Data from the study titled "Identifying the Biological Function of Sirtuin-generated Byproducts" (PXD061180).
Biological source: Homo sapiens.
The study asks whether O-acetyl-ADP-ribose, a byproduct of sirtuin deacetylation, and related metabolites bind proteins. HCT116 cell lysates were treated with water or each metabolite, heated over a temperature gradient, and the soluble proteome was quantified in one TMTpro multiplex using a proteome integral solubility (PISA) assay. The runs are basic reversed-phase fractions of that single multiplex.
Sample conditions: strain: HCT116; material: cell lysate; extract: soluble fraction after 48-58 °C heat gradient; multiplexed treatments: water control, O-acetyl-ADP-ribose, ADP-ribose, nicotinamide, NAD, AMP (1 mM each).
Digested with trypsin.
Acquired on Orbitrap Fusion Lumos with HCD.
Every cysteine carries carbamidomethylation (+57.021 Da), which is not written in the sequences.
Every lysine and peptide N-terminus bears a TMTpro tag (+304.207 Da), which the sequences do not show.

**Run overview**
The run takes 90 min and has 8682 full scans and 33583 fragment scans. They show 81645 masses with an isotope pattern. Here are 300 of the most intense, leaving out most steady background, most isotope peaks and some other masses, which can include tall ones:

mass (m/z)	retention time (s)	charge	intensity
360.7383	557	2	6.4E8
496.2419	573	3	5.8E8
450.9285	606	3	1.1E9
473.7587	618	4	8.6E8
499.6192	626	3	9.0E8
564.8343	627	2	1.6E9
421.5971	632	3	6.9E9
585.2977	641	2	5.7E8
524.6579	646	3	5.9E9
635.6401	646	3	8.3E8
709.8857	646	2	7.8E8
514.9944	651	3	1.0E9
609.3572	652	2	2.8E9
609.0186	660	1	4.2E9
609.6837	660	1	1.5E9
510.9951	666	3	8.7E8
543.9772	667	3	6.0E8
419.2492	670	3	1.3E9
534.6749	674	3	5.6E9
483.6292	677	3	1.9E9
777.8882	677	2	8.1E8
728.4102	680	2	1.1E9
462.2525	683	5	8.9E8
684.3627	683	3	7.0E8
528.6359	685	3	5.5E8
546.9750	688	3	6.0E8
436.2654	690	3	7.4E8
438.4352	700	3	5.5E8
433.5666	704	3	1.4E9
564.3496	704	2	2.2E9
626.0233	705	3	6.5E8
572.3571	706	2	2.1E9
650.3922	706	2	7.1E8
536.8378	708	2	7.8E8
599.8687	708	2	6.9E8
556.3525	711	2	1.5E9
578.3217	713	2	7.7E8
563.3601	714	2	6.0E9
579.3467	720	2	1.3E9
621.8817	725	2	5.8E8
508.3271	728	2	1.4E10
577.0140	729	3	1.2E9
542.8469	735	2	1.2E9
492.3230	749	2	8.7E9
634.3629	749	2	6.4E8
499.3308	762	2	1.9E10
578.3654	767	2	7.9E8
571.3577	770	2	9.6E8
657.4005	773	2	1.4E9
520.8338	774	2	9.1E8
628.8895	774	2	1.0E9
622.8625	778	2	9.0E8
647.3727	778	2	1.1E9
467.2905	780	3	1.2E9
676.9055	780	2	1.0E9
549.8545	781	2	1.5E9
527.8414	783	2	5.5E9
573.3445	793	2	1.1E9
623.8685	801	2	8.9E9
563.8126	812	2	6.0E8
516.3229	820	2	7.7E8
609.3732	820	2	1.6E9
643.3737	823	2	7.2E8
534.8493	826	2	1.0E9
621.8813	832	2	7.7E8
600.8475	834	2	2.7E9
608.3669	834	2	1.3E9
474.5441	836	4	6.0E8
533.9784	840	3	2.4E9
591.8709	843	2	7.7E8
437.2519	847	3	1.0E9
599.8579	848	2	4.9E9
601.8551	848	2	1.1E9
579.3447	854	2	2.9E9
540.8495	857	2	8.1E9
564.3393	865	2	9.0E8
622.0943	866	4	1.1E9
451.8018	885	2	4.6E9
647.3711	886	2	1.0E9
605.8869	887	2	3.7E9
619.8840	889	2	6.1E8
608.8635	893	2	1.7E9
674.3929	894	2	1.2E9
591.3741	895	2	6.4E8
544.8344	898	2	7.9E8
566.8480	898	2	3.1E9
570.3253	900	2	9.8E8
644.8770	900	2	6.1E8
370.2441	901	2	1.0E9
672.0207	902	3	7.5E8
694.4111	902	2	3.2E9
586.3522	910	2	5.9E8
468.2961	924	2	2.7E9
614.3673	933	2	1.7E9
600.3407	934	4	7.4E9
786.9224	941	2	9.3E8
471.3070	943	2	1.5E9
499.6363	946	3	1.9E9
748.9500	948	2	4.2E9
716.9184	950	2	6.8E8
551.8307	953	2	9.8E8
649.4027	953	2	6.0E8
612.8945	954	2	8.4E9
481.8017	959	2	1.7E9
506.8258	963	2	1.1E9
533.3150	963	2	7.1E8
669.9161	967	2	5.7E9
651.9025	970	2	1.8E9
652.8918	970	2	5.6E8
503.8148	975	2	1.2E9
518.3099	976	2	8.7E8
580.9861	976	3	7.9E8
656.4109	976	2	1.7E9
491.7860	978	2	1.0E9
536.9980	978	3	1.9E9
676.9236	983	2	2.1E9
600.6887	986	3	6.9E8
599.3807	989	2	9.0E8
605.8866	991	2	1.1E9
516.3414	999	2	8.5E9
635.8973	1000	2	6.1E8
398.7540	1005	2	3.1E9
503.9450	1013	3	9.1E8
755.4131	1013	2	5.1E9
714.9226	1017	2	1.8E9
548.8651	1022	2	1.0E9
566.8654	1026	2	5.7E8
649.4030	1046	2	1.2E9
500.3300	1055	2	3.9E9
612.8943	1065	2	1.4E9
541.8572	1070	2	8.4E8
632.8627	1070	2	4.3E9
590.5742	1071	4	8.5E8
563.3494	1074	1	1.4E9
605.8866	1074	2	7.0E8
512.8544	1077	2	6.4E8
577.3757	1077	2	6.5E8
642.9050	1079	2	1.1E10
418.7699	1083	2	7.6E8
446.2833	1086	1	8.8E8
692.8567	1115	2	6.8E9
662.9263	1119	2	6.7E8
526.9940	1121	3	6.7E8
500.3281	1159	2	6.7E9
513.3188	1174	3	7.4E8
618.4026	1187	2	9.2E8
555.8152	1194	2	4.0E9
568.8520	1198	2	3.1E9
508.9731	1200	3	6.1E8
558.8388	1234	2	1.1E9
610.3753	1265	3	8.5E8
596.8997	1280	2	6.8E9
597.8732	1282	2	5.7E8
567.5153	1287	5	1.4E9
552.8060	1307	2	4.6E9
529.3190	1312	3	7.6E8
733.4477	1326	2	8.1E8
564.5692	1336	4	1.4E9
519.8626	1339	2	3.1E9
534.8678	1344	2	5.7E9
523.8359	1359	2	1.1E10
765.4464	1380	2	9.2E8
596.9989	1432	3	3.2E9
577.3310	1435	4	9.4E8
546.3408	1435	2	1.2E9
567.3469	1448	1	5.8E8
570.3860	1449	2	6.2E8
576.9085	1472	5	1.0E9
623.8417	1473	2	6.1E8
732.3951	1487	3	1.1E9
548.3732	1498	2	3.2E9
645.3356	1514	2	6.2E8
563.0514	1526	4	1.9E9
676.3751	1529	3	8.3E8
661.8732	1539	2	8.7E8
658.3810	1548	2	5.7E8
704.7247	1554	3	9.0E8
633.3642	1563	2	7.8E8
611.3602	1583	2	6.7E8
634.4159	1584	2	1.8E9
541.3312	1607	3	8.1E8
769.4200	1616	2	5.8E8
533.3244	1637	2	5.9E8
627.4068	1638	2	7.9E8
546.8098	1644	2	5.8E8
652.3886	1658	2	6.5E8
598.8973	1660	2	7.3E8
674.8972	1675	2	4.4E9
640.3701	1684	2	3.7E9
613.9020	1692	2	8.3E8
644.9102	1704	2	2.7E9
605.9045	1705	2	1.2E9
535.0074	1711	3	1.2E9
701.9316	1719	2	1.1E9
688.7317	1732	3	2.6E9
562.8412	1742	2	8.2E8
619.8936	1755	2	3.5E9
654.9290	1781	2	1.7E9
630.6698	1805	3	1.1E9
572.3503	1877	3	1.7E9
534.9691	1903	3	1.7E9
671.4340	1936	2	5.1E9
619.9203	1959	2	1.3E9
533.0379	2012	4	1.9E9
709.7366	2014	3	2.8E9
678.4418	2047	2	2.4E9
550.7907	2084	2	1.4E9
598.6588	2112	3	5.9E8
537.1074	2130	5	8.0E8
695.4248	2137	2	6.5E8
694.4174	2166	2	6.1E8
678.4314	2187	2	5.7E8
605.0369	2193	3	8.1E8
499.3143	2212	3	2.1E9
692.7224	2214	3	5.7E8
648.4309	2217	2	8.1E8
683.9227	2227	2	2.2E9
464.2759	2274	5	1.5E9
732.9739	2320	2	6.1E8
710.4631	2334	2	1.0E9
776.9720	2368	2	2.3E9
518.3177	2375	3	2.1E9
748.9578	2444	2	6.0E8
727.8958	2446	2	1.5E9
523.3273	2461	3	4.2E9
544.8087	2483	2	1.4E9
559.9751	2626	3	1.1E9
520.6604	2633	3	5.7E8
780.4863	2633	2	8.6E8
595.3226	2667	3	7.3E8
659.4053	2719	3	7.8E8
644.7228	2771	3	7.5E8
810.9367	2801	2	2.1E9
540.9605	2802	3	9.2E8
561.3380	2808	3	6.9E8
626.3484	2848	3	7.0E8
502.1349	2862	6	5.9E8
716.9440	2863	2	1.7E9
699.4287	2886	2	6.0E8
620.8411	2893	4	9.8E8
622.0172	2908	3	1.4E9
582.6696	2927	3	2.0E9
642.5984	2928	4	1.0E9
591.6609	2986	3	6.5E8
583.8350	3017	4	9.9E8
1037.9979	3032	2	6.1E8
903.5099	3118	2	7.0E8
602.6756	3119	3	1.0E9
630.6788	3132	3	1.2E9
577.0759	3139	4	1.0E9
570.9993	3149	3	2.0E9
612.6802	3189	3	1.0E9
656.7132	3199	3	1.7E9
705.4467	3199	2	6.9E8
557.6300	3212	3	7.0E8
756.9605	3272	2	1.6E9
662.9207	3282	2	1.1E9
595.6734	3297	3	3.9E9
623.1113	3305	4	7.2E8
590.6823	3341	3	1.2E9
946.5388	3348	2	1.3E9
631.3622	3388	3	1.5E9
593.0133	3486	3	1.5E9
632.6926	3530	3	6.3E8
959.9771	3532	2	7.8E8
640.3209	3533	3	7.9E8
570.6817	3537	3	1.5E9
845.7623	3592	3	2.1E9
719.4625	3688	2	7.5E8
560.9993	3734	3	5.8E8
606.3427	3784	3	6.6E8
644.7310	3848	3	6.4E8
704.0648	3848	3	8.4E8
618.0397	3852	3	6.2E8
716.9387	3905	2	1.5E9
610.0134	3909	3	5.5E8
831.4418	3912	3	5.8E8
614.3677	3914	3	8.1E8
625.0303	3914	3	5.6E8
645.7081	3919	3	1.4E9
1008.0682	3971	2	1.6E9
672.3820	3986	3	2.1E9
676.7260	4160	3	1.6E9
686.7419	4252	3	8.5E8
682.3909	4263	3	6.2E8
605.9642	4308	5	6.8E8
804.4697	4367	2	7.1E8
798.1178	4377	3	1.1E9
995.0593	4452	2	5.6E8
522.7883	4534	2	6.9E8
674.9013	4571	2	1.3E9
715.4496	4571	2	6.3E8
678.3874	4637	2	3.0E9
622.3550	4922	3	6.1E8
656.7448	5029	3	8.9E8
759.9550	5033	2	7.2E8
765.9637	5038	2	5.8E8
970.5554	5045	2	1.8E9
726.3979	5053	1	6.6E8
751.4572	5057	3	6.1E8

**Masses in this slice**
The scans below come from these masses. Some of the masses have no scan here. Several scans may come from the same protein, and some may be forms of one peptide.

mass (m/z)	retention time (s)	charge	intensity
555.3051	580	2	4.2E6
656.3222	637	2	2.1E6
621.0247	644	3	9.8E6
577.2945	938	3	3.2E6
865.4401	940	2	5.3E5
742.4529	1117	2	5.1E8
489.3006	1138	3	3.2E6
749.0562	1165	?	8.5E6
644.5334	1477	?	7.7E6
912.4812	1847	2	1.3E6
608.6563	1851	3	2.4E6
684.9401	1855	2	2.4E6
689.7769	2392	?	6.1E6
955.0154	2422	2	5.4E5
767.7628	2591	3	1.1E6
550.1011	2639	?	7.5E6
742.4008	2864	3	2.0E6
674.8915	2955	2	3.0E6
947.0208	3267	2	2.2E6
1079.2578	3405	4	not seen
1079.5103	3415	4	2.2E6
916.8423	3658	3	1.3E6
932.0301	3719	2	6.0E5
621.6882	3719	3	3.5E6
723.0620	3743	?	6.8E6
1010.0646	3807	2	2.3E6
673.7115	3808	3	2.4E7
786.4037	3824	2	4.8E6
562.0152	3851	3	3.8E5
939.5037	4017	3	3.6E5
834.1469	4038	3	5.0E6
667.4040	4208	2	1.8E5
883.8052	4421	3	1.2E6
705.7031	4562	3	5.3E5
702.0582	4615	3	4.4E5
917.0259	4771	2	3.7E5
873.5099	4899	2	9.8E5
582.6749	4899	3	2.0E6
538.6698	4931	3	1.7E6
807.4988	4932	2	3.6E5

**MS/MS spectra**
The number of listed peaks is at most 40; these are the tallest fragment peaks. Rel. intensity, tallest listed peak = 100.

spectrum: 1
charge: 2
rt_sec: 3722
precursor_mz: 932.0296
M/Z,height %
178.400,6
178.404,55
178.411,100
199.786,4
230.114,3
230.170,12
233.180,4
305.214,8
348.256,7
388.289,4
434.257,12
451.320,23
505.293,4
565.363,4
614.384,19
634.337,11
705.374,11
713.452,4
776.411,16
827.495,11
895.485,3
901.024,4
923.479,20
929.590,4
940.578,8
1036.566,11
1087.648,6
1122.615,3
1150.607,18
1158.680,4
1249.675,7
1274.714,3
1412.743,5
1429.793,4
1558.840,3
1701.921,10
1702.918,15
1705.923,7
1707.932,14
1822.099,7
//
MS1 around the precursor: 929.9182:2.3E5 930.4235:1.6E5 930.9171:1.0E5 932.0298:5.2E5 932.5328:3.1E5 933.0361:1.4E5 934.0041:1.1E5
Candidate: EAEAAFLNVYK - 99%
Explained peaks: 305.214 = cleaved tag | 434.257 = b1 | 451.320 = y1 | 505.293 = b2 | 614.384 = y2 | 634.337 = b3 | 705.374 = b4 | 713.452 = y3 | 776.411 = b5 | 827.495 = y4 | 895.485 = a6 | 923.479 = b6 | 940.578 = y5 | 1036.566 = b7 | 1087.648 = y6 | 1122.615 = a8 | 1150.607 = b8 | 1158.680 = y7 | 1249.675 = b9 | 1412.743 = b10 | 1429.793 = y10

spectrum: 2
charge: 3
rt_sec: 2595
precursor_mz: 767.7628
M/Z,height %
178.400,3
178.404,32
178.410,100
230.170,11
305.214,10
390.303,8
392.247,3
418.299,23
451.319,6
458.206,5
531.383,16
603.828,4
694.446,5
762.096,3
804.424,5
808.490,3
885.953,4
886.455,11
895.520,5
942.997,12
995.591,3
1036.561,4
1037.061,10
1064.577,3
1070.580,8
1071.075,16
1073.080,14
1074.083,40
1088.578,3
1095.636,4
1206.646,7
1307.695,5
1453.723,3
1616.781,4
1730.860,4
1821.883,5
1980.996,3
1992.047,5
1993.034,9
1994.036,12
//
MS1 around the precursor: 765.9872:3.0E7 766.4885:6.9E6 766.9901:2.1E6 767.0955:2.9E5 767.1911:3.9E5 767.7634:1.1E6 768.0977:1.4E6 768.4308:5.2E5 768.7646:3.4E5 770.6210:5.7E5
Candidate: unknown

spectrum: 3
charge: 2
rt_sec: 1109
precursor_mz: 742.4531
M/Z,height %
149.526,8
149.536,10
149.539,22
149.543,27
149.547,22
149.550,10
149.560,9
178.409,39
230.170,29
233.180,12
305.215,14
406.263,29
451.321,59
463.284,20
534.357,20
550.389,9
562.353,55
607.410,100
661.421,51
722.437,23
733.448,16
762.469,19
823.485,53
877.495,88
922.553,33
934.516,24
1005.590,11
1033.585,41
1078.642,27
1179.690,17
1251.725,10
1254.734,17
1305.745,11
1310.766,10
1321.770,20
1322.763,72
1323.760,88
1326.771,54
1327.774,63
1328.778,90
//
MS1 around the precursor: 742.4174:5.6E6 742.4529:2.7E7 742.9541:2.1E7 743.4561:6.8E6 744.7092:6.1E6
Candidate: TGVVTDGVK - 99%
Explained peaks: 305.215 = cleaved tag | 406.263 = b1 | 451.321 = y1 | 463.284 = b2 | 534.357 = a3 | 550.389 = y2 | 562.353 = b3 | 607.410 = y3 | 661.421 = b4 | 722.437 = y4 | 733.448 = p-H2O++ | 762.469 = b5 | 823.485 = y5 | 877.495 = b6 | 922.553 = y6 | 934.516 = b7 | 1005.590 = a8 | 1033.585 = b8 | 1078.642 = y8

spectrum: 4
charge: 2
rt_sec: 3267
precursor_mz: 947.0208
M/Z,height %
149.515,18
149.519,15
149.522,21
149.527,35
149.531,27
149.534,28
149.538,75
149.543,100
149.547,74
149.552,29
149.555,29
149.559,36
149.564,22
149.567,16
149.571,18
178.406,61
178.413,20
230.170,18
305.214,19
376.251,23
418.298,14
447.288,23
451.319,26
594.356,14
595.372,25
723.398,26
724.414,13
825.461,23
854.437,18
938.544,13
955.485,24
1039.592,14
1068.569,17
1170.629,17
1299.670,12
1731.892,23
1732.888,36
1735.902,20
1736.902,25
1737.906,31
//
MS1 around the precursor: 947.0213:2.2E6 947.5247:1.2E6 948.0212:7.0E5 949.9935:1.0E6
Candidate: AAFEMTLTEGSK - 99%
Explained peaks: 305.214 = cleaved tag | 376.251 = b1 | 447.288 = b2 | 451.319 = y1 | 594.356 = b3 | 595.372 = y3 | 723.398 = b4 | 724.414 = y4 | 825.461 = y5 | 854.437 = b5 | 938.544 = y6 | 955.485 = b6 | 1039.592 = y7 | 1068.569 = b7 | 1170.629 = y8 | 1299.670 = y9

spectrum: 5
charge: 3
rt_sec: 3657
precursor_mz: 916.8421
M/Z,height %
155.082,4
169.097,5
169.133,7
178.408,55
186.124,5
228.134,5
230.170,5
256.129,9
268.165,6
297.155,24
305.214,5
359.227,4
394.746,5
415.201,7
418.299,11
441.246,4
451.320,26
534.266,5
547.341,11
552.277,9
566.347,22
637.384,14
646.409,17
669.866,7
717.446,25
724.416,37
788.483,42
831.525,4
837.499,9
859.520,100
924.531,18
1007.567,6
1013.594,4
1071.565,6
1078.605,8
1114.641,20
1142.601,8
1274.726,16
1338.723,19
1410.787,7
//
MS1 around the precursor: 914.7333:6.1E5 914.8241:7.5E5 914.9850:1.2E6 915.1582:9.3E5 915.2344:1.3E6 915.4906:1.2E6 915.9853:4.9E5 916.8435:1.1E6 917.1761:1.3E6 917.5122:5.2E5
Candidate: LEVAAAPGTPAQPVAM[Oxidation]SLSADK - 99%
Explained peaks: 155.082 = PG internal | 169.097 = AP internal | 256.129 = PGT internal | 268.165 = PVA internal | 297.155 = PAQ internal | 305.214 = cleaved tag | 415.201 = PVAM[Oxidation] internal | 418.299 = b1 | 451.320 = y1 | 547.341 = b2 | 552.277 = PGTPAQ internal | 566.347 = y2 | 637.384 = y3 | 646.409 = b3 | 669.866 = y10++ | 717.446 = b4 | 724.416 = y4 | 788.483 = b5 | 831.525 = a6 | 837.499 = y5 | 859.520 = b6 | 924.531 = y6 | 1007.567 = y7-CH4SO | 1013.594 = b8 | 1071.565 = y7 | 1078.605 = y8-CH4SO | 1114.641 = b9 | 1142.601 = y8 | 1274.726 = y10-CH4SO | 1338.723 = y10 | 1410.787 = b12

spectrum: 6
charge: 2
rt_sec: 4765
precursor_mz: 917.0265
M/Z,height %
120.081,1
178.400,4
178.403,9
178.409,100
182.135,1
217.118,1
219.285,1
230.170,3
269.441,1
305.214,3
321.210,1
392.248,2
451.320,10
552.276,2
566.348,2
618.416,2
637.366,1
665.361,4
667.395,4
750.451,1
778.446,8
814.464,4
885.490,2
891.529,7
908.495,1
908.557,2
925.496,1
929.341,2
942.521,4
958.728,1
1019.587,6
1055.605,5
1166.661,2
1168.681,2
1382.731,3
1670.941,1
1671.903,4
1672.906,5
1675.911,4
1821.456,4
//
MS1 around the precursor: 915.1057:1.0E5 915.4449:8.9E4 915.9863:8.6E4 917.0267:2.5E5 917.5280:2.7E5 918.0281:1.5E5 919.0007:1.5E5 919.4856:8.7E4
Candidate: SCLLLQFTDK - 99%
Explained peaks: 120.081 = imm. F | 305.214 = cleaved tag | 392.248 = b1 | 451.320 = y1 | 552.276 = b2 | 566.348 = y2 | 637.366 = a3 | 665.361 = b3 | 667.395 = y3 | 750.451 = a4 | 778.446 = b4 | 814.464 = y4 | 891.529 = b5 | 925.496 = y5-NH3 | 942.521 = y5 | 1019.587 = b6 | 1055.605 = y6 | 1166.661 = b7 | 1168.681 = y7 | 1382.731 = b9

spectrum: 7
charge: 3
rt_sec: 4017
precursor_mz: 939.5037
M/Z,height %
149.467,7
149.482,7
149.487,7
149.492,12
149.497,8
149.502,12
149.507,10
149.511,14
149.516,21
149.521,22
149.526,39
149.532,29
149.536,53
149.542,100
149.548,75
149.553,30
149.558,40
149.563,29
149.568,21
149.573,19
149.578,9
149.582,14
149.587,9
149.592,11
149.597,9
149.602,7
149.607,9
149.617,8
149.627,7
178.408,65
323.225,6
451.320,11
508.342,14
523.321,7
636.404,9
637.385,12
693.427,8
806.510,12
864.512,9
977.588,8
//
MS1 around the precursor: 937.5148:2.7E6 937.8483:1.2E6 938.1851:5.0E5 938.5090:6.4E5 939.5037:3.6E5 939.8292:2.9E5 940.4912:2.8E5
Candidate: AFIGIGNSDQEM[Oxidation]QQLNLEGK - 90%
Explained peaks: 451.320 = y1 | 508.342 = y2 | 523.321 = b2 | 636.404 = b3 | 637.385 = y3 | 693.427 = b4 | 806.510 = b5 | 864.512 = y5

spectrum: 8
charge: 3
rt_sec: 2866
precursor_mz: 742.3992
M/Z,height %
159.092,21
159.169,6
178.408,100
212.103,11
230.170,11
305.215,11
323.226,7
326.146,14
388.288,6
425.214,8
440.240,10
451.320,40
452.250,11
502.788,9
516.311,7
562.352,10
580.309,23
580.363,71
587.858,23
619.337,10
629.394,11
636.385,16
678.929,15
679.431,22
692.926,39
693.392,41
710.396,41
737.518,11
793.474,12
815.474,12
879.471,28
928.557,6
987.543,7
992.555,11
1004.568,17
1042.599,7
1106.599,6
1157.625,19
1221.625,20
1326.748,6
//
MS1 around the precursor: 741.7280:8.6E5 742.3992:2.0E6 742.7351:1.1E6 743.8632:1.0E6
Candidate: M[Oxidation]QLWLNDPNNVEK - 99%
Explained peaks: 159.092 = imm. W | 212.103 = PN internal | 305.215 = cleaved tag | 326.146 = PNN internal | 425.214 = PNNV internal | 451.320 = y1 | 452.250 = b1 | 502.788 = y6++ | 516.311 = b2-CH4SO | 562.352 = y2-H2O | 580.309 = b2 | 580.363 = y2 | 629.394 = b3-CH4SO | 679.431 = y3 | 693.392 = b3 | 793.474 = y4 | 815.474 = b4-CH4SO | 879.471 = b4 | 928.557 = b5-CH4SO | 987.543 = y6-NH3 | 992.555 = b5 | 1004.568 = y6 | 1042.599 = b6-CH4SO | 1106.599 = b6 | 1157.625 = b7-CH4SO | 1221.625 = b7

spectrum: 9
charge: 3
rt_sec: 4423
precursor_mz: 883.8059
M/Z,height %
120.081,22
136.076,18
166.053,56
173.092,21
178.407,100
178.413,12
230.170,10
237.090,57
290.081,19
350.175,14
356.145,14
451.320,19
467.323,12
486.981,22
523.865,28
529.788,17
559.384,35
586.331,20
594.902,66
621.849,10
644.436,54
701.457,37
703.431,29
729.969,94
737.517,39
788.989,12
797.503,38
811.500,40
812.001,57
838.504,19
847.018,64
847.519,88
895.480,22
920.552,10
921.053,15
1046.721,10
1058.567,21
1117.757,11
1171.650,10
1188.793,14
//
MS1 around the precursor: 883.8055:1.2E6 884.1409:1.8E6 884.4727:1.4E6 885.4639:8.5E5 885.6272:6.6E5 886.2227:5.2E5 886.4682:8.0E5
Candidate: KPVIAAVNGYAFGGGCELAM[Oxidation] - 99%
Explained peaks: 120.081 = imm. F | 136.076 = imm. Y | 166.053 = y1 | 173.092 = y2-CH4SO | 237.090 = y2 | 290.081 = CE internal | 350.175 = y3 | 467.323 = b3++ | 523.865 = b4++ | 559.384 = b5++ | 594.902 = b6++ | 644.436 = b7++ | 701.457 = b8++ | 729.969 = b9++ | 737.517 = b1 | 811.500 = b10++ | 812.001 = b10++ isotope | 838.504 = b11-NH3++ | 847.018 = b11++ | 847.519 = b11++ isotope | 920.552 = b12++ | 921.053 = b12++ isotope | 1046.721 = b4 | 1117.757 = b5 | 1188.793 = b6

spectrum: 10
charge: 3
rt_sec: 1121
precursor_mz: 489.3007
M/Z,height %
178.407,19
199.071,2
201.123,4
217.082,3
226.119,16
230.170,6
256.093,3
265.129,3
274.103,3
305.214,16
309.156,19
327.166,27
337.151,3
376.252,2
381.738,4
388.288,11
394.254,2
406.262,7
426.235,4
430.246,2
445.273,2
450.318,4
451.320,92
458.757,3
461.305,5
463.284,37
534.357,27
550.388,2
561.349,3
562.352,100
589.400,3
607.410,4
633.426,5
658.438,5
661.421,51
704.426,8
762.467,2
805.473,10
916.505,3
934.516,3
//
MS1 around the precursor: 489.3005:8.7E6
Compared with scan 3, this peptide measures about 18.01 Da lighter. Recurring here: that scan's b1, b2, b3, b4, b5, y1, y2 and y3. Shifted by that mass: scan 3's b7 to 916.505, y4 to 704.426, y5 to 805.473.
Candidate: TGVVTD[Dehydrated]GVK - 90%
Explained peaks: 199.071 = TD[Dehydrated] internal | 201.123 = VT internal | 256.093 = TD[Dehydrated]G internal | 305.214 = cleaved tag | 406.262 = b1 | 445.273 = b2-H2O | 451.320 = y1 | 463.284 = b2 | 534.357 = a3 | 550.388 = y2 | 562.352 = b3 | 589.400 = y3-H2O | 607.410 = y3 | 633.426 = a4 | 661.421 = b4 | 704.426 = y4 | 762.467 = b5 | 805.473 = y5 | 916.505 = b7

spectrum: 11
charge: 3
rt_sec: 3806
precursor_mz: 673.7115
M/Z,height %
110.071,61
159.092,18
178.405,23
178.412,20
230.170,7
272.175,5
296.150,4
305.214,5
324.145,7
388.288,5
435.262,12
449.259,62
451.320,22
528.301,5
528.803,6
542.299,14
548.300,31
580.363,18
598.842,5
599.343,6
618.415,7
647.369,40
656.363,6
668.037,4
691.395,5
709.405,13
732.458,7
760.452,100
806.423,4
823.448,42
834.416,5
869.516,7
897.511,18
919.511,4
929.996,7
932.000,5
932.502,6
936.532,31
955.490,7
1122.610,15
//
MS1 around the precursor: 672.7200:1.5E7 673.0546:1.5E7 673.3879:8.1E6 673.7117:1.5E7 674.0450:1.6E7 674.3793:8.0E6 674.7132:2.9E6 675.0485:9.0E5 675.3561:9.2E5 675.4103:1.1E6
Candidate: QDVLHWLNEEK - 99%
Explained peaks: 110.071 = imm. H | 159.092 = imm. W | 296.150 = HW-CO internal | 305.214 = cleaved tag | 324.145 = HW internal | 449.259 = b5++ | 451.320 = y1 | 542.299 = b6++ | 548.300 = b2 | 580.363 = y2 | 598.842 = b7++ | 599.343 = b7++ isotope | 647.369 = b3 | 668.037 = p-NH3+++ | 691.395 = y3-H2O | 709.405 = y3 | 732.458 = a4 | 760.452 = b4 | 806.423 = y4-NH3 | 823.448 = y4 | 869.516 = a5 | 897.511 = b5 | 919.511 = y5-NH3 | 936.532 = y5 | 1122.610 = y6

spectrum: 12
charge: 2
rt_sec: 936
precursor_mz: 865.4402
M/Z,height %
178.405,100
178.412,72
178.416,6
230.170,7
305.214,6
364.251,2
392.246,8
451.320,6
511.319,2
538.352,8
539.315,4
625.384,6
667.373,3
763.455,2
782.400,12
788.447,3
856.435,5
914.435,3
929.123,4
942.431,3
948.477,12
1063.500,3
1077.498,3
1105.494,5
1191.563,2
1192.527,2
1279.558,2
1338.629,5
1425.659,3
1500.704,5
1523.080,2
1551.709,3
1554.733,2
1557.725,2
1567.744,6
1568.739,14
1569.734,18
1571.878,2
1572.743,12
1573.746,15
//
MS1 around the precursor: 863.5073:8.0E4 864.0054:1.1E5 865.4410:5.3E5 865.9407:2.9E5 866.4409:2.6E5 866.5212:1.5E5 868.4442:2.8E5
Candidate: SFQDCYSSK - 99%
Explained peaks: 305.214 = cleaved tag | 364.251 = a1 | 392.246 = b1 | 451.320 = y1 | 511.319 = a2 | 538.352 = y2 | 539.315 = b2 | 625.384 = y3 | 667.373 = b3 | 782.400 = b4 | 788.447 = y4 | 856.435 = p-H2O++ | 914.435 = a5 | 942.431 = b5 | 948.477 = y5 | 1063.500 = y6 | 1077.498 = a6 | 1105.494 = b6 | 1191.563 = y7 | 1192.527 = b7 | 1279.558 = b8 | 1338.629 = y8

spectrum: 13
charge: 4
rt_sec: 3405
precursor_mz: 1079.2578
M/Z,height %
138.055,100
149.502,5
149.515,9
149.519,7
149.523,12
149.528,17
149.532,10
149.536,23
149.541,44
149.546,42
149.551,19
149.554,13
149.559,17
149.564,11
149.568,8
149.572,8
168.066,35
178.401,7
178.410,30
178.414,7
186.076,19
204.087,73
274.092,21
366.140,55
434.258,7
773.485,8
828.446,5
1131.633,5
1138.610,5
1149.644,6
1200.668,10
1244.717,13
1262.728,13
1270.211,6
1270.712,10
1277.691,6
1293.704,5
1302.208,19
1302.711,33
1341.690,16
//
Candidate: LNLQTSTSIPN[Glycan:HexNAc4Hex5NeuAc1]VTEM[Oxidation]K - 90%
Explained peaks: 138.055 = ox HexNAc fragment | 168.066 = ox HexNAc-2H2O | 186.076 = ox HexNAc-H2O | 204.087 = ox HexNAc | 274.092 = ox NeuAc-H2O | 366.140 = ox HexHexNAc | 773.485 = b4 | 828.446 = y4 | 1131.633 = b8-H2O | 1138.610 = y7 | 1149.644 = b8 | 1200.668 = Y0++ | 1244.717 = b9-H2O | 1262.728 = b9 | 1302.208 = Y1++ | 1302.711 = Y1++ isotope

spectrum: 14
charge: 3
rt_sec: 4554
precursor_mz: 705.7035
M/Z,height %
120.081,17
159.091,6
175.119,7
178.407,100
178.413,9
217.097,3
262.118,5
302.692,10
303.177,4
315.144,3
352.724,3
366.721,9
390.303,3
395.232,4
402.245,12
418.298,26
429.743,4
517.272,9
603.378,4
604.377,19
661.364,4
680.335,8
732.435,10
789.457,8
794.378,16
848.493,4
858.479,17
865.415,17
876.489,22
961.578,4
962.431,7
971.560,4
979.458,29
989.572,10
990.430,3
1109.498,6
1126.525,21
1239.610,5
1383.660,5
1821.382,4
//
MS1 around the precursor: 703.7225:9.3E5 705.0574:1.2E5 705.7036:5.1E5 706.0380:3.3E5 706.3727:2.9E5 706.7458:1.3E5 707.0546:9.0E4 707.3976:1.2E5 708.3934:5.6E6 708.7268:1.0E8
Candidate: LWQGSLFNANYDVQR - 99%
Explained peaks: 120.081 = imm. F | 159.091 = imm. W | 175.119 = y1 | 262.118 = FN internal | 303.177 = y2 | 315.144 = WQ internal | 390.303 = a1 | 402.245 = y3 | 418.298 = b1 | 517.272 = y4 | 604.377 = b2 | 680.335 = y5 | 732.435 = b3 | 789.457 = b4 | 794.378 = y6 | 848.493 = a5 | 858.479 = b5-H2O | 865.415 = y7 | 876.489 = b5 | 961.578 = a6 | 962.431 = y8-NH3 | 971.560 = b6-H2O | 979.458 = y8 | 989.572 = b6 | 1109.498 = y9-NH3 | 1126.525 = y9 | 1239.610 = y10 | 1383.660 = y12

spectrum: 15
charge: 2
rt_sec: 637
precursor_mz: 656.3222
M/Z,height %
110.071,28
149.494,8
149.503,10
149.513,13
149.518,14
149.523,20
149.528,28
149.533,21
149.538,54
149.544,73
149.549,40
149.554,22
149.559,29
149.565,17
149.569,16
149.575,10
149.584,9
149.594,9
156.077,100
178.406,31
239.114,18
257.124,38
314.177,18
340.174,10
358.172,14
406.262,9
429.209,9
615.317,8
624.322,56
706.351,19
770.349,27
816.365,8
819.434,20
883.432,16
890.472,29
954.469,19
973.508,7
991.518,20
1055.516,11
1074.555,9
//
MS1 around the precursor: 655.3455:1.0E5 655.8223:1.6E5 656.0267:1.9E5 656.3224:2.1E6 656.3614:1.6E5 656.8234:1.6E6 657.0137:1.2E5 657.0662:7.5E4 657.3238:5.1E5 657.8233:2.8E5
Candidate: TM[Oxidation]GCLATTH - 99%
Explained peaks: 110.071 = imm. H | 156.077 = y1 | 239.114 = y2-H2O | 257.124 = y2 | 358.172 = y3 | 406.262 = b1 | 429.209 = y4 | 624.322 = p-CH4SO++ | 706.351 = b4-CH4SO | 770.349 = b4 | 819.434 = b5-CH4SO | 883.432 = b5 | 890.472 = b6-CH4SO | 954.469 = b6 | 991.518 = b7-CH4SO | 1055.516 = b7

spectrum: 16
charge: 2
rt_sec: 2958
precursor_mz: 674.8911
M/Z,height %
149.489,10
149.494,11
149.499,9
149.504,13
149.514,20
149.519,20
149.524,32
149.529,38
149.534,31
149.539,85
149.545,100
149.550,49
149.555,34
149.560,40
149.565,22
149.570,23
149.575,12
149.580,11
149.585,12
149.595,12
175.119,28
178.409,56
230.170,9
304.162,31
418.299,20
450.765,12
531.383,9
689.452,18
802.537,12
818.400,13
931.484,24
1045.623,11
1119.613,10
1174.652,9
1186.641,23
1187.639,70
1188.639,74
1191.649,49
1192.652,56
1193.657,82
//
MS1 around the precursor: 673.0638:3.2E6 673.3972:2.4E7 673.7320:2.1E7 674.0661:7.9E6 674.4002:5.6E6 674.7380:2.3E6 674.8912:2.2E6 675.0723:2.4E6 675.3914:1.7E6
Candidate: LLSALNEER - 90%
Explained peaks: 175.119 = y1 | 304.162 = y2 | 418.299 = b1 | 531.383 = b2 | 689.452 = b4 | 802.537 = b5 | 818.400 = y7 | 931.484 = y8 | 1045.623 = b7

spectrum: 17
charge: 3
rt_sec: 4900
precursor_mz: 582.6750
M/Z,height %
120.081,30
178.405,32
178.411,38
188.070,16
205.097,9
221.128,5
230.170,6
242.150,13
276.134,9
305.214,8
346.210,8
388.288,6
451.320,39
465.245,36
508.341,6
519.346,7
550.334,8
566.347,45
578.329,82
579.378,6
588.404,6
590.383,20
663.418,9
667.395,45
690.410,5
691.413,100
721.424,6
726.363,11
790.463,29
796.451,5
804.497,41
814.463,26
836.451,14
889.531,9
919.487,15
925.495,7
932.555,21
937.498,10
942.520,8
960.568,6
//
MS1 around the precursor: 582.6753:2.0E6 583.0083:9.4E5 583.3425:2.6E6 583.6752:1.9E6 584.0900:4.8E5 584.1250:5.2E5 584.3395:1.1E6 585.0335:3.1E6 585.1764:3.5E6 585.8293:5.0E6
Compared with scan 6, the neutral mass is about 87.04 Da lighter. Recurring here: scan 6's y1, y2, y3, y4 and y5. Shifted by that mass: that scan's b2 to 465.245 (b1 here), b3 to 578.329 (b2 here), b4 to 691.413 (b3 here), b5 to 804.497 (b4 here), b6 to 932.555 (b5 here).
Candidate: CLLLQFTDK - 99%
Explained peaks: 120.081 = imm. F | 242.150 = LQ internal | 276.134 = QF internal | 305.214 = cleaved tag | 451.320 = y1 | 465.245 = b1 | 550.334 = a2 | 566.347 = y2 | 578.329 = b2 | 663.418 = a3 | 667.395 = y3 | 691.413 = b3 | 796.451 = y4-H2O | 804.497 = b4 | 814.463 = y4 | 925.495 = y5-NH3 | 932.555 = b5 | 942.520 = y5

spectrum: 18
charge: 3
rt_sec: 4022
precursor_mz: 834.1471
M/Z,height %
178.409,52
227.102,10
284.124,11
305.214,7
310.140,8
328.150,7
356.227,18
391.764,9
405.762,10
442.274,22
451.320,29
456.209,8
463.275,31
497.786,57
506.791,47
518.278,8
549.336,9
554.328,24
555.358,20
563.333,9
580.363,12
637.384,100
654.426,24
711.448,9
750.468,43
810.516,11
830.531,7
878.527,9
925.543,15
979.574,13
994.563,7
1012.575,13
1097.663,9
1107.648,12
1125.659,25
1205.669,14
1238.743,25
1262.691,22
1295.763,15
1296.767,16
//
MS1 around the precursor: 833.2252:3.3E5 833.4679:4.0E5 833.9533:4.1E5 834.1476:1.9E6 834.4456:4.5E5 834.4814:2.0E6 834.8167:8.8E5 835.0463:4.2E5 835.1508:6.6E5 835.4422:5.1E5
Candidate: HLVGVDSLIGPETQIGEK - 99%
Explained peaks: 227.102 = PE internal | 284.124 = GPE internal | 305.214 = cleaved tag | 310.140 = PET-H2O internal | 328.150 = PET internal | 356.227 = b4++ | 405.762 = b5++ | 442.274 = b1 | 451.320 = y1 | 456.209 = PETQ internal | 463.275 = b6++ | 497.786 = b7-H2O++ | 506.791 = b7++ | 554.328 = b8-H2O++ | 555.358 = b2 | 563.333 = b8++ | 580.363 = y2 | 637.384 = y3 | 654.426 = b3 | 711.448 = b4 | 750.468 = y4 | 810.516 = b5 | 878.527 = y5 | 925.543 = b6 | 979.574 = y6 | 994.563 = b7-H2O | 1012.575 = b7 | 1097.663 = a8 | 1107.648 = b8-H2O | 1125.659 = b8 | 1205.669 = y8 | 1238.743 = b9 | 1262.691 = y9 | 1295.763 = b10 | 1296.767 = b10 isotope

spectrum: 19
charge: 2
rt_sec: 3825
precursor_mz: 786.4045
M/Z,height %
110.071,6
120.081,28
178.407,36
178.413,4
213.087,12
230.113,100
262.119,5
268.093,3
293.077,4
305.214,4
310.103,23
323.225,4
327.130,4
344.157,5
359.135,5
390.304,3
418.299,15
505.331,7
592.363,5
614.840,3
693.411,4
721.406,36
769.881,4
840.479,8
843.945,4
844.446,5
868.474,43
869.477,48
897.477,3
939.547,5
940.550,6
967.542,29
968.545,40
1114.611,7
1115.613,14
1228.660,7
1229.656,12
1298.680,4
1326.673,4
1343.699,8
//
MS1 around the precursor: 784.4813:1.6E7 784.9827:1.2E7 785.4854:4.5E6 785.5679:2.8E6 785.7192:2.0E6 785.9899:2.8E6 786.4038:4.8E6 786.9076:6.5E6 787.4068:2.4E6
Candidate: LSSEFVFNNPN - 99%
Explained peaks: 120.081 = imm. F | 213.087 = y2-NH3 | 230.113 = y2 | 262.119 = FN internal | 305.214 = cleaved tag | 327.130 = y3-NH3 | 344.157 = y3 | 390.304 = a1 | 418.299 = b1 | 505.331 = b2 | 592.363 = b3 | 693.411 = a4 | 721.406 = b4 | 840.479 = a5 | 868.474 = b5 | 869.477 = b5 isotope | 939.547 = a6 | 940.550 = a6 isotope | 967.542 = b6 | 1114.611 = b7 | 1228.660 = b8

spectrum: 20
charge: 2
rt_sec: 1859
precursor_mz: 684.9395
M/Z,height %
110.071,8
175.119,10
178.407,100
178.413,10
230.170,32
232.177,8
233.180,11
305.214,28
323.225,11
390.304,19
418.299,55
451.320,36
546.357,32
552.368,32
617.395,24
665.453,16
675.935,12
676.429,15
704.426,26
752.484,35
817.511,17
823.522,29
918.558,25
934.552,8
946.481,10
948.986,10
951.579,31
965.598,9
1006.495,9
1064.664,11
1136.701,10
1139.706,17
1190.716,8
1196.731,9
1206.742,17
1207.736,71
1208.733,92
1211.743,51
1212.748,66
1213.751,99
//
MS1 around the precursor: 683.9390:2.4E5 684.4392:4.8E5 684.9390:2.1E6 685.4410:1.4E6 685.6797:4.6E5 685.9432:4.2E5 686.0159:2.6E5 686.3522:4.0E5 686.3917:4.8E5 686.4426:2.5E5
Candidate: LQASLTK - 99%
Explained peaks: 305.214 = cleaved tag | 390.304 = a1 | 418.299 = b1 | 451.320 = y1 | 546.357 = b2 | 552.368 = y2 | 617.395 = b3 | 665.453 = y3 | 675.935 = p-H2O++ | 676.429 = p-NH3++ | 704.426 = b4 | 752.484 = y4 | 817.511 = b5 | 823.522 = y5 | 918.558 = b6 | 934.552 = y6-NH3 | 951.579 = y6

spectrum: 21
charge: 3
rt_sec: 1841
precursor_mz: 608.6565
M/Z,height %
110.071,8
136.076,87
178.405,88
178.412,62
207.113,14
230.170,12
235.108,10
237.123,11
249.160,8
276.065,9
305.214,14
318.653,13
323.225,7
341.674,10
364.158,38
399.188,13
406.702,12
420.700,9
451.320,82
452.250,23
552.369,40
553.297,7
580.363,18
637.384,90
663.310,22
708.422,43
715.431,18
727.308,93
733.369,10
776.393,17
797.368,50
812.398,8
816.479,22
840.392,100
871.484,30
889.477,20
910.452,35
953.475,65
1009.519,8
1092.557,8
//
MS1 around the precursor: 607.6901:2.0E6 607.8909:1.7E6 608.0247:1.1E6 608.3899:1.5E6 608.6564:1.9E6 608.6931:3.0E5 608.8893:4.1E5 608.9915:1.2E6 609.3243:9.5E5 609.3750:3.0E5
Candidate: M[Oxidation]CDIIYAGEK - 99%
Explained peaks: 136.076 = imm. Y | 207.113 = YA-CO internal | 235.108 = YA internal | 276.065 = CD internal | 305.214 = cleaved tag | 451.320 = y1 | 452.250 = b1 | 580.363 = y2 | 637.384 = y3 | 663.310 = b3-CH4SO | 708.422 = y4 | 727.308 = b3 | 776.393 = b4-CH4SO | 812.398 = a4 | 840.392 = b4 | 871.484 = y5 | 889.477 = b5-CH4SO | 953.475 = b5

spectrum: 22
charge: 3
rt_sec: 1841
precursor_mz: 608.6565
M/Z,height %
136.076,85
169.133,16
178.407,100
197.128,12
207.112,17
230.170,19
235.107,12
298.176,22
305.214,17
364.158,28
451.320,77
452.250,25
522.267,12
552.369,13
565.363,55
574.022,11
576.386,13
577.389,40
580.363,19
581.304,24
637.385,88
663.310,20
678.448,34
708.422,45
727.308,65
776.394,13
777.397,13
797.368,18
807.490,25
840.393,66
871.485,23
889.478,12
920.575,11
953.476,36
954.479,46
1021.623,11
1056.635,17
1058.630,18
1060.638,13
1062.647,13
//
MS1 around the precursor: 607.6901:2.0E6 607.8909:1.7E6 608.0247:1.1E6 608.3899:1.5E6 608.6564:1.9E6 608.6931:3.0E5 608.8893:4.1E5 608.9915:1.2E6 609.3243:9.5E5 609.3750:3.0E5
Same precursor as scan 21 and at about the same time. Recurring here: that scan's b3, b4, b5, y1, y2, y3, y4 and y5.
Candidate: M[Oxidation]CDIIYAGEK - 99%
Explained peaks: 136.076 = imm. Y | 207.112 = YA-CO internal | 235.107 = YA internal | 305.214 = cleaved tag | 451.320 = y1 | 452.250 = b1 | 580.363 = y2 | 637.385 = y3 | 663.310 = b3-CH4SO | 708.422 = y4 | 727.308 = b3 | 776.394 = b4-CH4SO | 840.393 = b4 | 871.485 = y5 | 889.478 = b5-CH4SO | 953.476 = b5

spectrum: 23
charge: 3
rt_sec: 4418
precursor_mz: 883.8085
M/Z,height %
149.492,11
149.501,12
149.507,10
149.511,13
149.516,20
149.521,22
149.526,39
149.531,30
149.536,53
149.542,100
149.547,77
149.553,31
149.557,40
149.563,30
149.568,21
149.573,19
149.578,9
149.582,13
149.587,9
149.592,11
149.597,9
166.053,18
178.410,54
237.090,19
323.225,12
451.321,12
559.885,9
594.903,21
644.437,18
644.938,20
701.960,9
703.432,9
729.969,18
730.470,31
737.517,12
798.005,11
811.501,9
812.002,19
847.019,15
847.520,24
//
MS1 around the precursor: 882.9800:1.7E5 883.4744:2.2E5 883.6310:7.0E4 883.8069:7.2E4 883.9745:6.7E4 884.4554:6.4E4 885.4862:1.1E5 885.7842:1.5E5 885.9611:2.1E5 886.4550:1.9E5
Same precursor as scan 9 and at about the same time. The peaks in common include that scan's b1, b6++, b7++, b9++, b10++, b11++, y1 and y2.
Candidate: KPVIAAVNGYAFGGGCELAM[Oxidation] - 90%
Explained peaks: 166.053 = y1 | 237.090 = y2 | 594.903 = b6++ | 644.437 = b7++ | 644.938 = b7++ isotope | 729.969 = b9++ | 730.470 = b9++ isotope | 737.517 = b1 | 811.501 = b10++ | 847.019 = b11++ | 847.520 = b11++ isotope

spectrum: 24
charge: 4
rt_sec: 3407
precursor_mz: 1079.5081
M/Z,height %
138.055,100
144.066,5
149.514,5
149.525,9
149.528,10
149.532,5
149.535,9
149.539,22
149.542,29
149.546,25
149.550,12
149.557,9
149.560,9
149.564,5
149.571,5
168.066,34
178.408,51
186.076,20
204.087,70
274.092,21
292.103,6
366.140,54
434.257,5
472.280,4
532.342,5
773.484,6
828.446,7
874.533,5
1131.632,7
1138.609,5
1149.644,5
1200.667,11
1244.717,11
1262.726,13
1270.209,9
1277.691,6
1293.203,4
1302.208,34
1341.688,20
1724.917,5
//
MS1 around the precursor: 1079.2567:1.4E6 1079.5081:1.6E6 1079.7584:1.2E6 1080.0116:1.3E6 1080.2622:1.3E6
Candidate: LNLQTSTSIPN[Glycan:HexNAc4Hex5NeuAc1]VTEM[Oxidation]K at M+1 - 90%
Explained peaks: 138.055 = ox HexNAc fragment | 144.066 = ox HexNAc fragment | 168.066 = ox HexNAc-2H2O | 186.076 = ox HexNAc-H2O | 204.087 = ox HexNAc | 274.092 = ox NeuAc-H2O | 292.103 = ox NeuAc | 366.140 = ox HexHexNAc | 532.342 = b2 | 773.484 = b4 | 828.446 = y4 | 874.533 = b5 | 1131.632 = b8-H2O | 1138.609 = y7 | 1149.644 = b8 | 1200.667 = Y0++ | 1244.717 = b9-H2O | 1262.726 = b9 | 1302.208 = Y1++

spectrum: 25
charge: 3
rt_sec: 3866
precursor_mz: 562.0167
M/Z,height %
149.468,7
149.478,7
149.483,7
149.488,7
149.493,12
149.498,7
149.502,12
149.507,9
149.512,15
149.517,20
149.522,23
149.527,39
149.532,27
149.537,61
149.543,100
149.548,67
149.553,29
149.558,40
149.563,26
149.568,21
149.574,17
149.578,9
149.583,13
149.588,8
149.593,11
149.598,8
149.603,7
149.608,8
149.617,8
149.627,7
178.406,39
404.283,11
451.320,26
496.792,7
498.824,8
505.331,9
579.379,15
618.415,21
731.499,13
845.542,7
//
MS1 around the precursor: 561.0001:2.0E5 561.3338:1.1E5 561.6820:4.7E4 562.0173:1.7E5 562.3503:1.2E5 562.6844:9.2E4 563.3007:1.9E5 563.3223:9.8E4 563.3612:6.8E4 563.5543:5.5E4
Candidate: SLLLNM[Oxidation]LQK - 90%
Explained peaks: 451.320 = y1 | 505.331 = b2 | 579.379 = y2 | 618.415 = b3 | 731.499 = b4 | 845.542 = b5

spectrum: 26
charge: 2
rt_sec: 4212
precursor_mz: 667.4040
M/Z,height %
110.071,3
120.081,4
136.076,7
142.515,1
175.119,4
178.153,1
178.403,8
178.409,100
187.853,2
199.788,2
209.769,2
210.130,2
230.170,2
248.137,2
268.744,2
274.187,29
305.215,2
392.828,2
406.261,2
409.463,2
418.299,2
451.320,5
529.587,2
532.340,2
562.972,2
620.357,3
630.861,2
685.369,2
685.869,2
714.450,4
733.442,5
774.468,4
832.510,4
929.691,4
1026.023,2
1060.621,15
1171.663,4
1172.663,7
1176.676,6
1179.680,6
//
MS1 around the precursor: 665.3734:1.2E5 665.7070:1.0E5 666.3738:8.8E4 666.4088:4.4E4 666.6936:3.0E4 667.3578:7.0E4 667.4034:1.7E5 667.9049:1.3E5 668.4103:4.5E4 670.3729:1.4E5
Candidate: ISDLVLDVR - 99%
Explained peaks: 175.119 = y1 | 274.187 = y2 | 305.215 = cleaved tag | 418.299 = b1 | 620.357 = b3 | 714.450 = y6 | 733.442 = b4 | 832.510 = b5 | 1060.621 = b7

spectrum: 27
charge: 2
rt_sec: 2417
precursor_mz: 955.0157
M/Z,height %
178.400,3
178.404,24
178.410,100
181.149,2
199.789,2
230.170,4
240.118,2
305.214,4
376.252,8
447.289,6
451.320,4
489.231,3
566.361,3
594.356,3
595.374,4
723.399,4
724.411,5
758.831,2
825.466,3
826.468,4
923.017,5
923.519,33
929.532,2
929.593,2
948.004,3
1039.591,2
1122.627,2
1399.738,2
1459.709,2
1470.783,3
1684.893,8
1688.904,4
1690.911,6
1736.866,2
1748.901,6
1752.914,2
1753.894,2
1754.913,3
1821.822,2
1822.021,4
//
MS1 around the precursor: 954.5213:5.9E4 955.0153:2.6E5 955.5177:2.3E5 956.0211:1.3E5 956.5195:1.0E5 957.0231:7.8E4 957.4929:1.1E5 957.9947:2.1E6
Relative to scan 4, this peptide measures about 15.99 Da heavier. The peaks in common include that scan's b2, b3, b4, y1, y3, y4, y5 and y7.
Candidate: AAFEM[Oxidation]TLTEGSK - 90%
Explained peaks: 305.214 = cleaved tag | 376.252 = b1 | 447.289 = b2 | 451.320 = y1 | 566.361 = a3 | 594.356 = b3 | 595.374 = y3 | 723.399 = b4 | 724.411 = y4 | 825.466 = y5 | 923.017 = p-CH4SO++ | 1039.591 = y7 | 1122.627 = y8-CH4SO

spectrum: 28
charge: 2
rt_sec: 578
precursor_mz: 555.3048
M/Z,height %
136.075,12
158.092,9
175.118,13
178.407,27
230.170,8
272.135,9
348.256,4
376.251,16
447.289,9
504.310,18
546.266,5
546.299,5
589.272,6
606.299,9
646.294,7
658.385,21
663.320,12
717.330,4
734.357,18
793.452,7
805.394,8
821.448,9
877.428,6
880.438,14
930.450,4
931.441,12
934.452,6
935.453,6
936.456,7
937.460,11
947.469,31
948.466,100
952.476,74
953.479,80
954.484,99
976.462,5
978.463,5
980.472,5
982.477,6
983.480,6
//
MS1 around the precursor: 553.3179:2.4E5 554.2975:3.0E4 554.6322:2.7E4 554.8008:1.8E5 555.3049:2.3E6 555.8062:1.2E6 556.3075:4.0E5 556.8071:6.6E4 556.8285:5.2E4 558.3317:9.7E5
Candidate: AAGPGYGGR - 99%
Explained peaks: 136.075 = imm. Y | 158.092 = y1-NH3 | 175.118 = y1 | 272.135 = y3-NH3 | 348.256 = a1 | 376.251 = b1 | 447.289 = b2 | 504.310 = b3 | 546.299 = p-H2O++ | 589.272 = y6-NH3 | 606.299 = y6 | 646.294 = y7-NH3 | 658.385 = b5 | 663.320 = y7 | 717.330 = y8-NH3 | 734.357 = y8 | 793.452 = a6 | 821.448 = b6

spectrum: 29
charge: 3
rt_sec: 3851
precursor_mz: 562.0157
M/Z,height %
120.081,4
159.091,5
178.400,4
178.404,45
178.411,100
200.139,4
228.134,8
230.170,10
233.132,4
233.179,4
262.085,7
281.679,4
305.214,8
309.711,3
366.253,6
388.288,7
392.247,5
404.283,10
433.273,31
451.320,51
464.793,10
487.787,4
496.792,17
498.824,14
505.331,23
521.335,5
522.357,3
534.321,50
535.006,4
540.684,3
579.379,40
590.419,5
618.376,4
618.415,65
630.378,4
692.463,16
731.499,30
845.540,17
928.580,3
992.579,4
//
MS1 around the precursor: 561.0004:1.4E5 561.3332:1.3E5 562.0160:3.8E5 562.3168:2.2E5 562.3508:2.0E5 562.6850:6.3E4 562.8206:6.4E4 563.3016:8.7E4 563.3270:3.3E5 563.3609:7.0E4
The same precursor as scan 25 and at about the same time. Recurring here: scan 25's b2, b3, b4, b5, y1 and y2.
Candidate: SLLLNM[Oxidation]LQK - 99%
Explained peaks: 200.139 = LN-CO internal | 228.134 = LN internal | 262.085 = NM[Oxidation] internal | 281.679 = y2-NH3++ | 305.214 = cleaved tag | 392.247 = b1 | 451.320 = y1 | 505.331 = b2 | 540.684 = p-CH4SO+++ | 579.379 = y2 | 590.419 = a3 | 618.415 = b3 | 692.463 = y3 | 731.499 = b4 | 845.540 = b5 | 928.580 = b6-CH4SO | 992.579 = b6

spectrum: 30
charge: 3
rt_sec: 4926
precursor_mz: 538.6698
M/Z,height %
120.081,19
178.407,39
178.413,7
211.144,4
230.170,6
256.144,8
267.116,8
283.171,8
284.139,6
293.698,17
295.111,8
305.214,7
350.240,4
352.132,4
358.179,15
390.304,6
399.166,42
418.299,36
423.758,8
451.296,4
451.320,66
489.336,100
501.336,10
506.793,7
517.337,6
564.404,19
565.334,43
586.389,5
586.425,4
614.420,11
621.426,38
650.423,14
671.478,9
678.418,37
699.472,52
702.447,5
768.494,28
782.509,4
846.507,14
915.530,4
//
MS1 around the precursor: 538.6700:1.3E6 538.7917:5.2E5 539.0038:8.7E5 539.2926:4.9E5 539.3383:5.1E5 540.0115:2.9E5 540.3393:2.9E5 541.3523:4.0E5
Candidate: LAPIM[Oxidation]FGIK - 99%
Explained peaks: 120.081 = imm. F | 211.144 = PI internal | 267.116 = M[Oxidation]F-CO internal | 295.111 = M[Oxidation]F internal | 305.214 = cleaved tag | 352.132 = M[Oxidation]FG internal | 358.179 = PIM[Oxidation] internal | 390.304 = a1 | 418.299 = b1 | 451.320 = y1 | 489.336 = b2 | 517.337 = p-CH4SO+++ | 564.404 = y2 | 586.389 = b3 | 621.426 = y3 | 671.478 = a4 | 699.472 = b4 | 768.494 = y4 | 782.509 = b5-CH4SO | 846.507 = b5 | 915.530 = y5

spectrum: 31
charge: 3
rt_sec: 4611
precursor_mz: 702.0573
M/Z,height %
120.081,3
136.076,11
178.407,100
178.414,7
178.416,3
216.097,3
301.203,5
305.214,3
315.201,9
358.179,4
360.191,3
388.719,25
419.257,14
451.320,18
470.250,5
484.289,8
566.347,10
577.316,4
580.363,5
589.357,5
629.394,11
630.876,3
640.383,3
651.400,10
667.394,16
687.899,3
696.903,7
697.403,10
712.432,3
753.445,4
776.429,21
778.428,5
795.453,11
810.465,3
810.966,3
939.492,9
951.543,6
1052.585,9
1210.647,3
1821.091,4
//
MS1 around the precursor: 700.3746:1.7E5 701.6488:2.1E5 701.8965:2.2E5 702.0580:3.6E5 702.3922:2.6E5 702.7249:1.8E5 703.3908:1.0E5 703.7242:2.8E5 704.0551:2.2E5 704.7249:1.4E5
Candidate: NPLM[Oxidation]YLTGVQTDK - 99%
Explained peaks: 136.076 = imm. Y | 305.214 = cleaved tag | 358.179 = PLM[Oxidation] internal | 419.257 = b1 | 451.320 = y1 | 566.347 = y2 | 629.394 = b3 | 667.394 = y3 | 712.432 = b4-CH4SO | 776.429 = b4 | 778.428 = y4-NH3 | 795.453 = y4 | 939.492 = b5 | 951.543 = y6 | 1052.585 = b6 | 1210.647 = b8

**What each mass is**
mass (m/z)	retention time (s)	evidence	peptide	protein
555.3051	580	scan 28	AAGPGYGGR	LPP
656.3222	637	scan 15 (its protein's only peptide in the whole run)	TM[Oxidation]GCLATTH	ABAT (rests on one peptide)
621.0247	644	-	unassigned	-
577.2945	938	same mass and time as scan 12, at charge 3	SFQDCYSSK	ECHS1
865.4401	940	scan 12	SFQDCYSSK	ECHS1
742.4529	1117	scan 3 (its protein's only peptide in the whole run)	TGVVTDGVK	ETFB (rests on one peptide)
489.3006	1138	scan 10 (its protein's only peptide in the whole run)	TGVVTD[Dehydrated]GVK	ETFB (rests on one peptide)
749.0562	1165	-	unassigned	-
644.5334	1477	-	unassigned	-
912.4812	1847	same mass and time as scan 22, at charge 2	M[Oxidation]CDIIYAGEK	ECHS1
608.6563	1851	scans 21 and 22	M[Oxidation]CDIIYAGEK	ECHS1
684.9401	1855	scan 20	LQASLTK	CUX1
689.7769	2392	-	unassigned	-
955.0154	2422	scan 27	AAFEM[Oxidation]TLTEGSK	ECHS1
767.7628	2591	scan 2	unassigned	-
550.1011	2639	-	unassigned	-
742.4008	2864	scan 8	M[Oxidation]QLWLNDPNNVEK	CUX1
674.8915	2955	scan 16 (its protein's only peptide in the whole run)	LLSALNEER	ZBTB21 (rests on one peptide)
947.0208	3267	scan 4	AAFEMTLTEGSK	ECHS1
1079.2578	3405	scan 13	LNLQTSTSIPN[Glycan:HexNAc4Hex5NeuAc1]VTEM[Oxidation]K	ITGA2
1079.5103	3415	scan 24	LNLQTSTSIPN[Glycan:HexNAc4Hex5NeuAc1]VTEM[Oxidation]K at M+1	ITGA2
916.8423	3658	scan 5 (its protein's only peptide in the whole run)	LEVAAAPGTPAQPVAM[Oxidation]SLSADK	COMMD4 (rests on one peptide)
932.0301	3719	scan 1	EAEAAFLNVYK	CUX1
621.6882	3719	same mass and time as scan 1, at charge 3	EAEAAFLNVYK	CUX1
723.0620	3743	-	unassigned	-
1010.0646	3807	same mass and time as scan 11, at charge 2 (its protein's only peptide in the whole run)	QDVLHWLNEEK	PPP6R2 (rests on one peptide)
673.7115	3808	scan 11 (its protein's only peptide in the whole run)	QDVLHWLNEEK	PPP6R2 (rests on one peptide)
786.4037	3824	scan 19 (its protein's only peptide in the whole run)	LSSEFVFNNPN	ISCA1 (rests on one peptide)
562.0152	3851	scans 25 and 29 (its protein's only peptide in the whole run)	SLLLNM[Oxidation]LQK	CTIF (rests on one peptide)
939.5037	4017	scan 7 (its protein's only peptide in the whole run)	AFIGIGNSDQEM[Oxidation]QQLNLEGK	RBPJ (rests on one peptide)
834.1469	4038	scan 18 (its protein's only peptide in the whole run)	HLVGVDSLIGPETQIGEK	EIF2B3 (rests on one peptide)
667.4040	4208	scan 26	ISDLVLDVR	ITGA2
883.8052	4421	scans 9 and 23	KPVIAAVNGYAFGGGCELAM[Oxidation]	ECHS1
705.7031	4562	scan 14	LWQGSLFNANYDVQR	MESD
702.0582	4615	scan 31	NPLM[Oxidation]YLTGVQTDK	ITGA2
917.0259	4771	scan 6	SCLLLQFTDK	RAB2A (or a close relative)
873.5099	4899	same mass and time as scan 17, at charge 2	CLLLQFTDK	RAB2A (or a close relative)
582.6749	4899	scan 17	CLLLQFTDK	RAB2A (or a close relative)
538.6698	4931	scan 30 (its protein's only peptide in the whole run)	LAPIM[Oxidation]FGIK	GNE (rests on one peptide)
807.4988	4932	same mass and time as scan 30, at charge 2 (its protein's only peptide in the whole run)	LAPIM[Oxidation]FGIK	GNE (rests on one peptide)

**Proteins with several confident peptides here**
- Scans 1, 8 and 20: 3 peptides of Homeobox protein cut-like 1 (CUX1, P39880). These scans cover residues 73-83, 309-315 and 1185-1197 of its 1505 residues.
- Scans 4, 9, 12, 21, 22, 23 and 27: 4 peptides of Enoyl-CoA hydratase, mitochondrial (ECHS1, P30084). These scans cover residues 107-115, 128-157 and 246-257 of its 290 residues.
- Scans 6 and 17: 2 peptides of Ras-related protein Rab-2A (RAB2A, P61019). These scans cover residues 20-29 of its 212 residues. Each could also come from a close relative.
- Scans 13, 24, 26 and 31: 3 peptides of Integrin alpha-2 (ITGA2, P17301). These scans cover residues 95-110, 796-804 and 1001-1013 of its 1181 residues.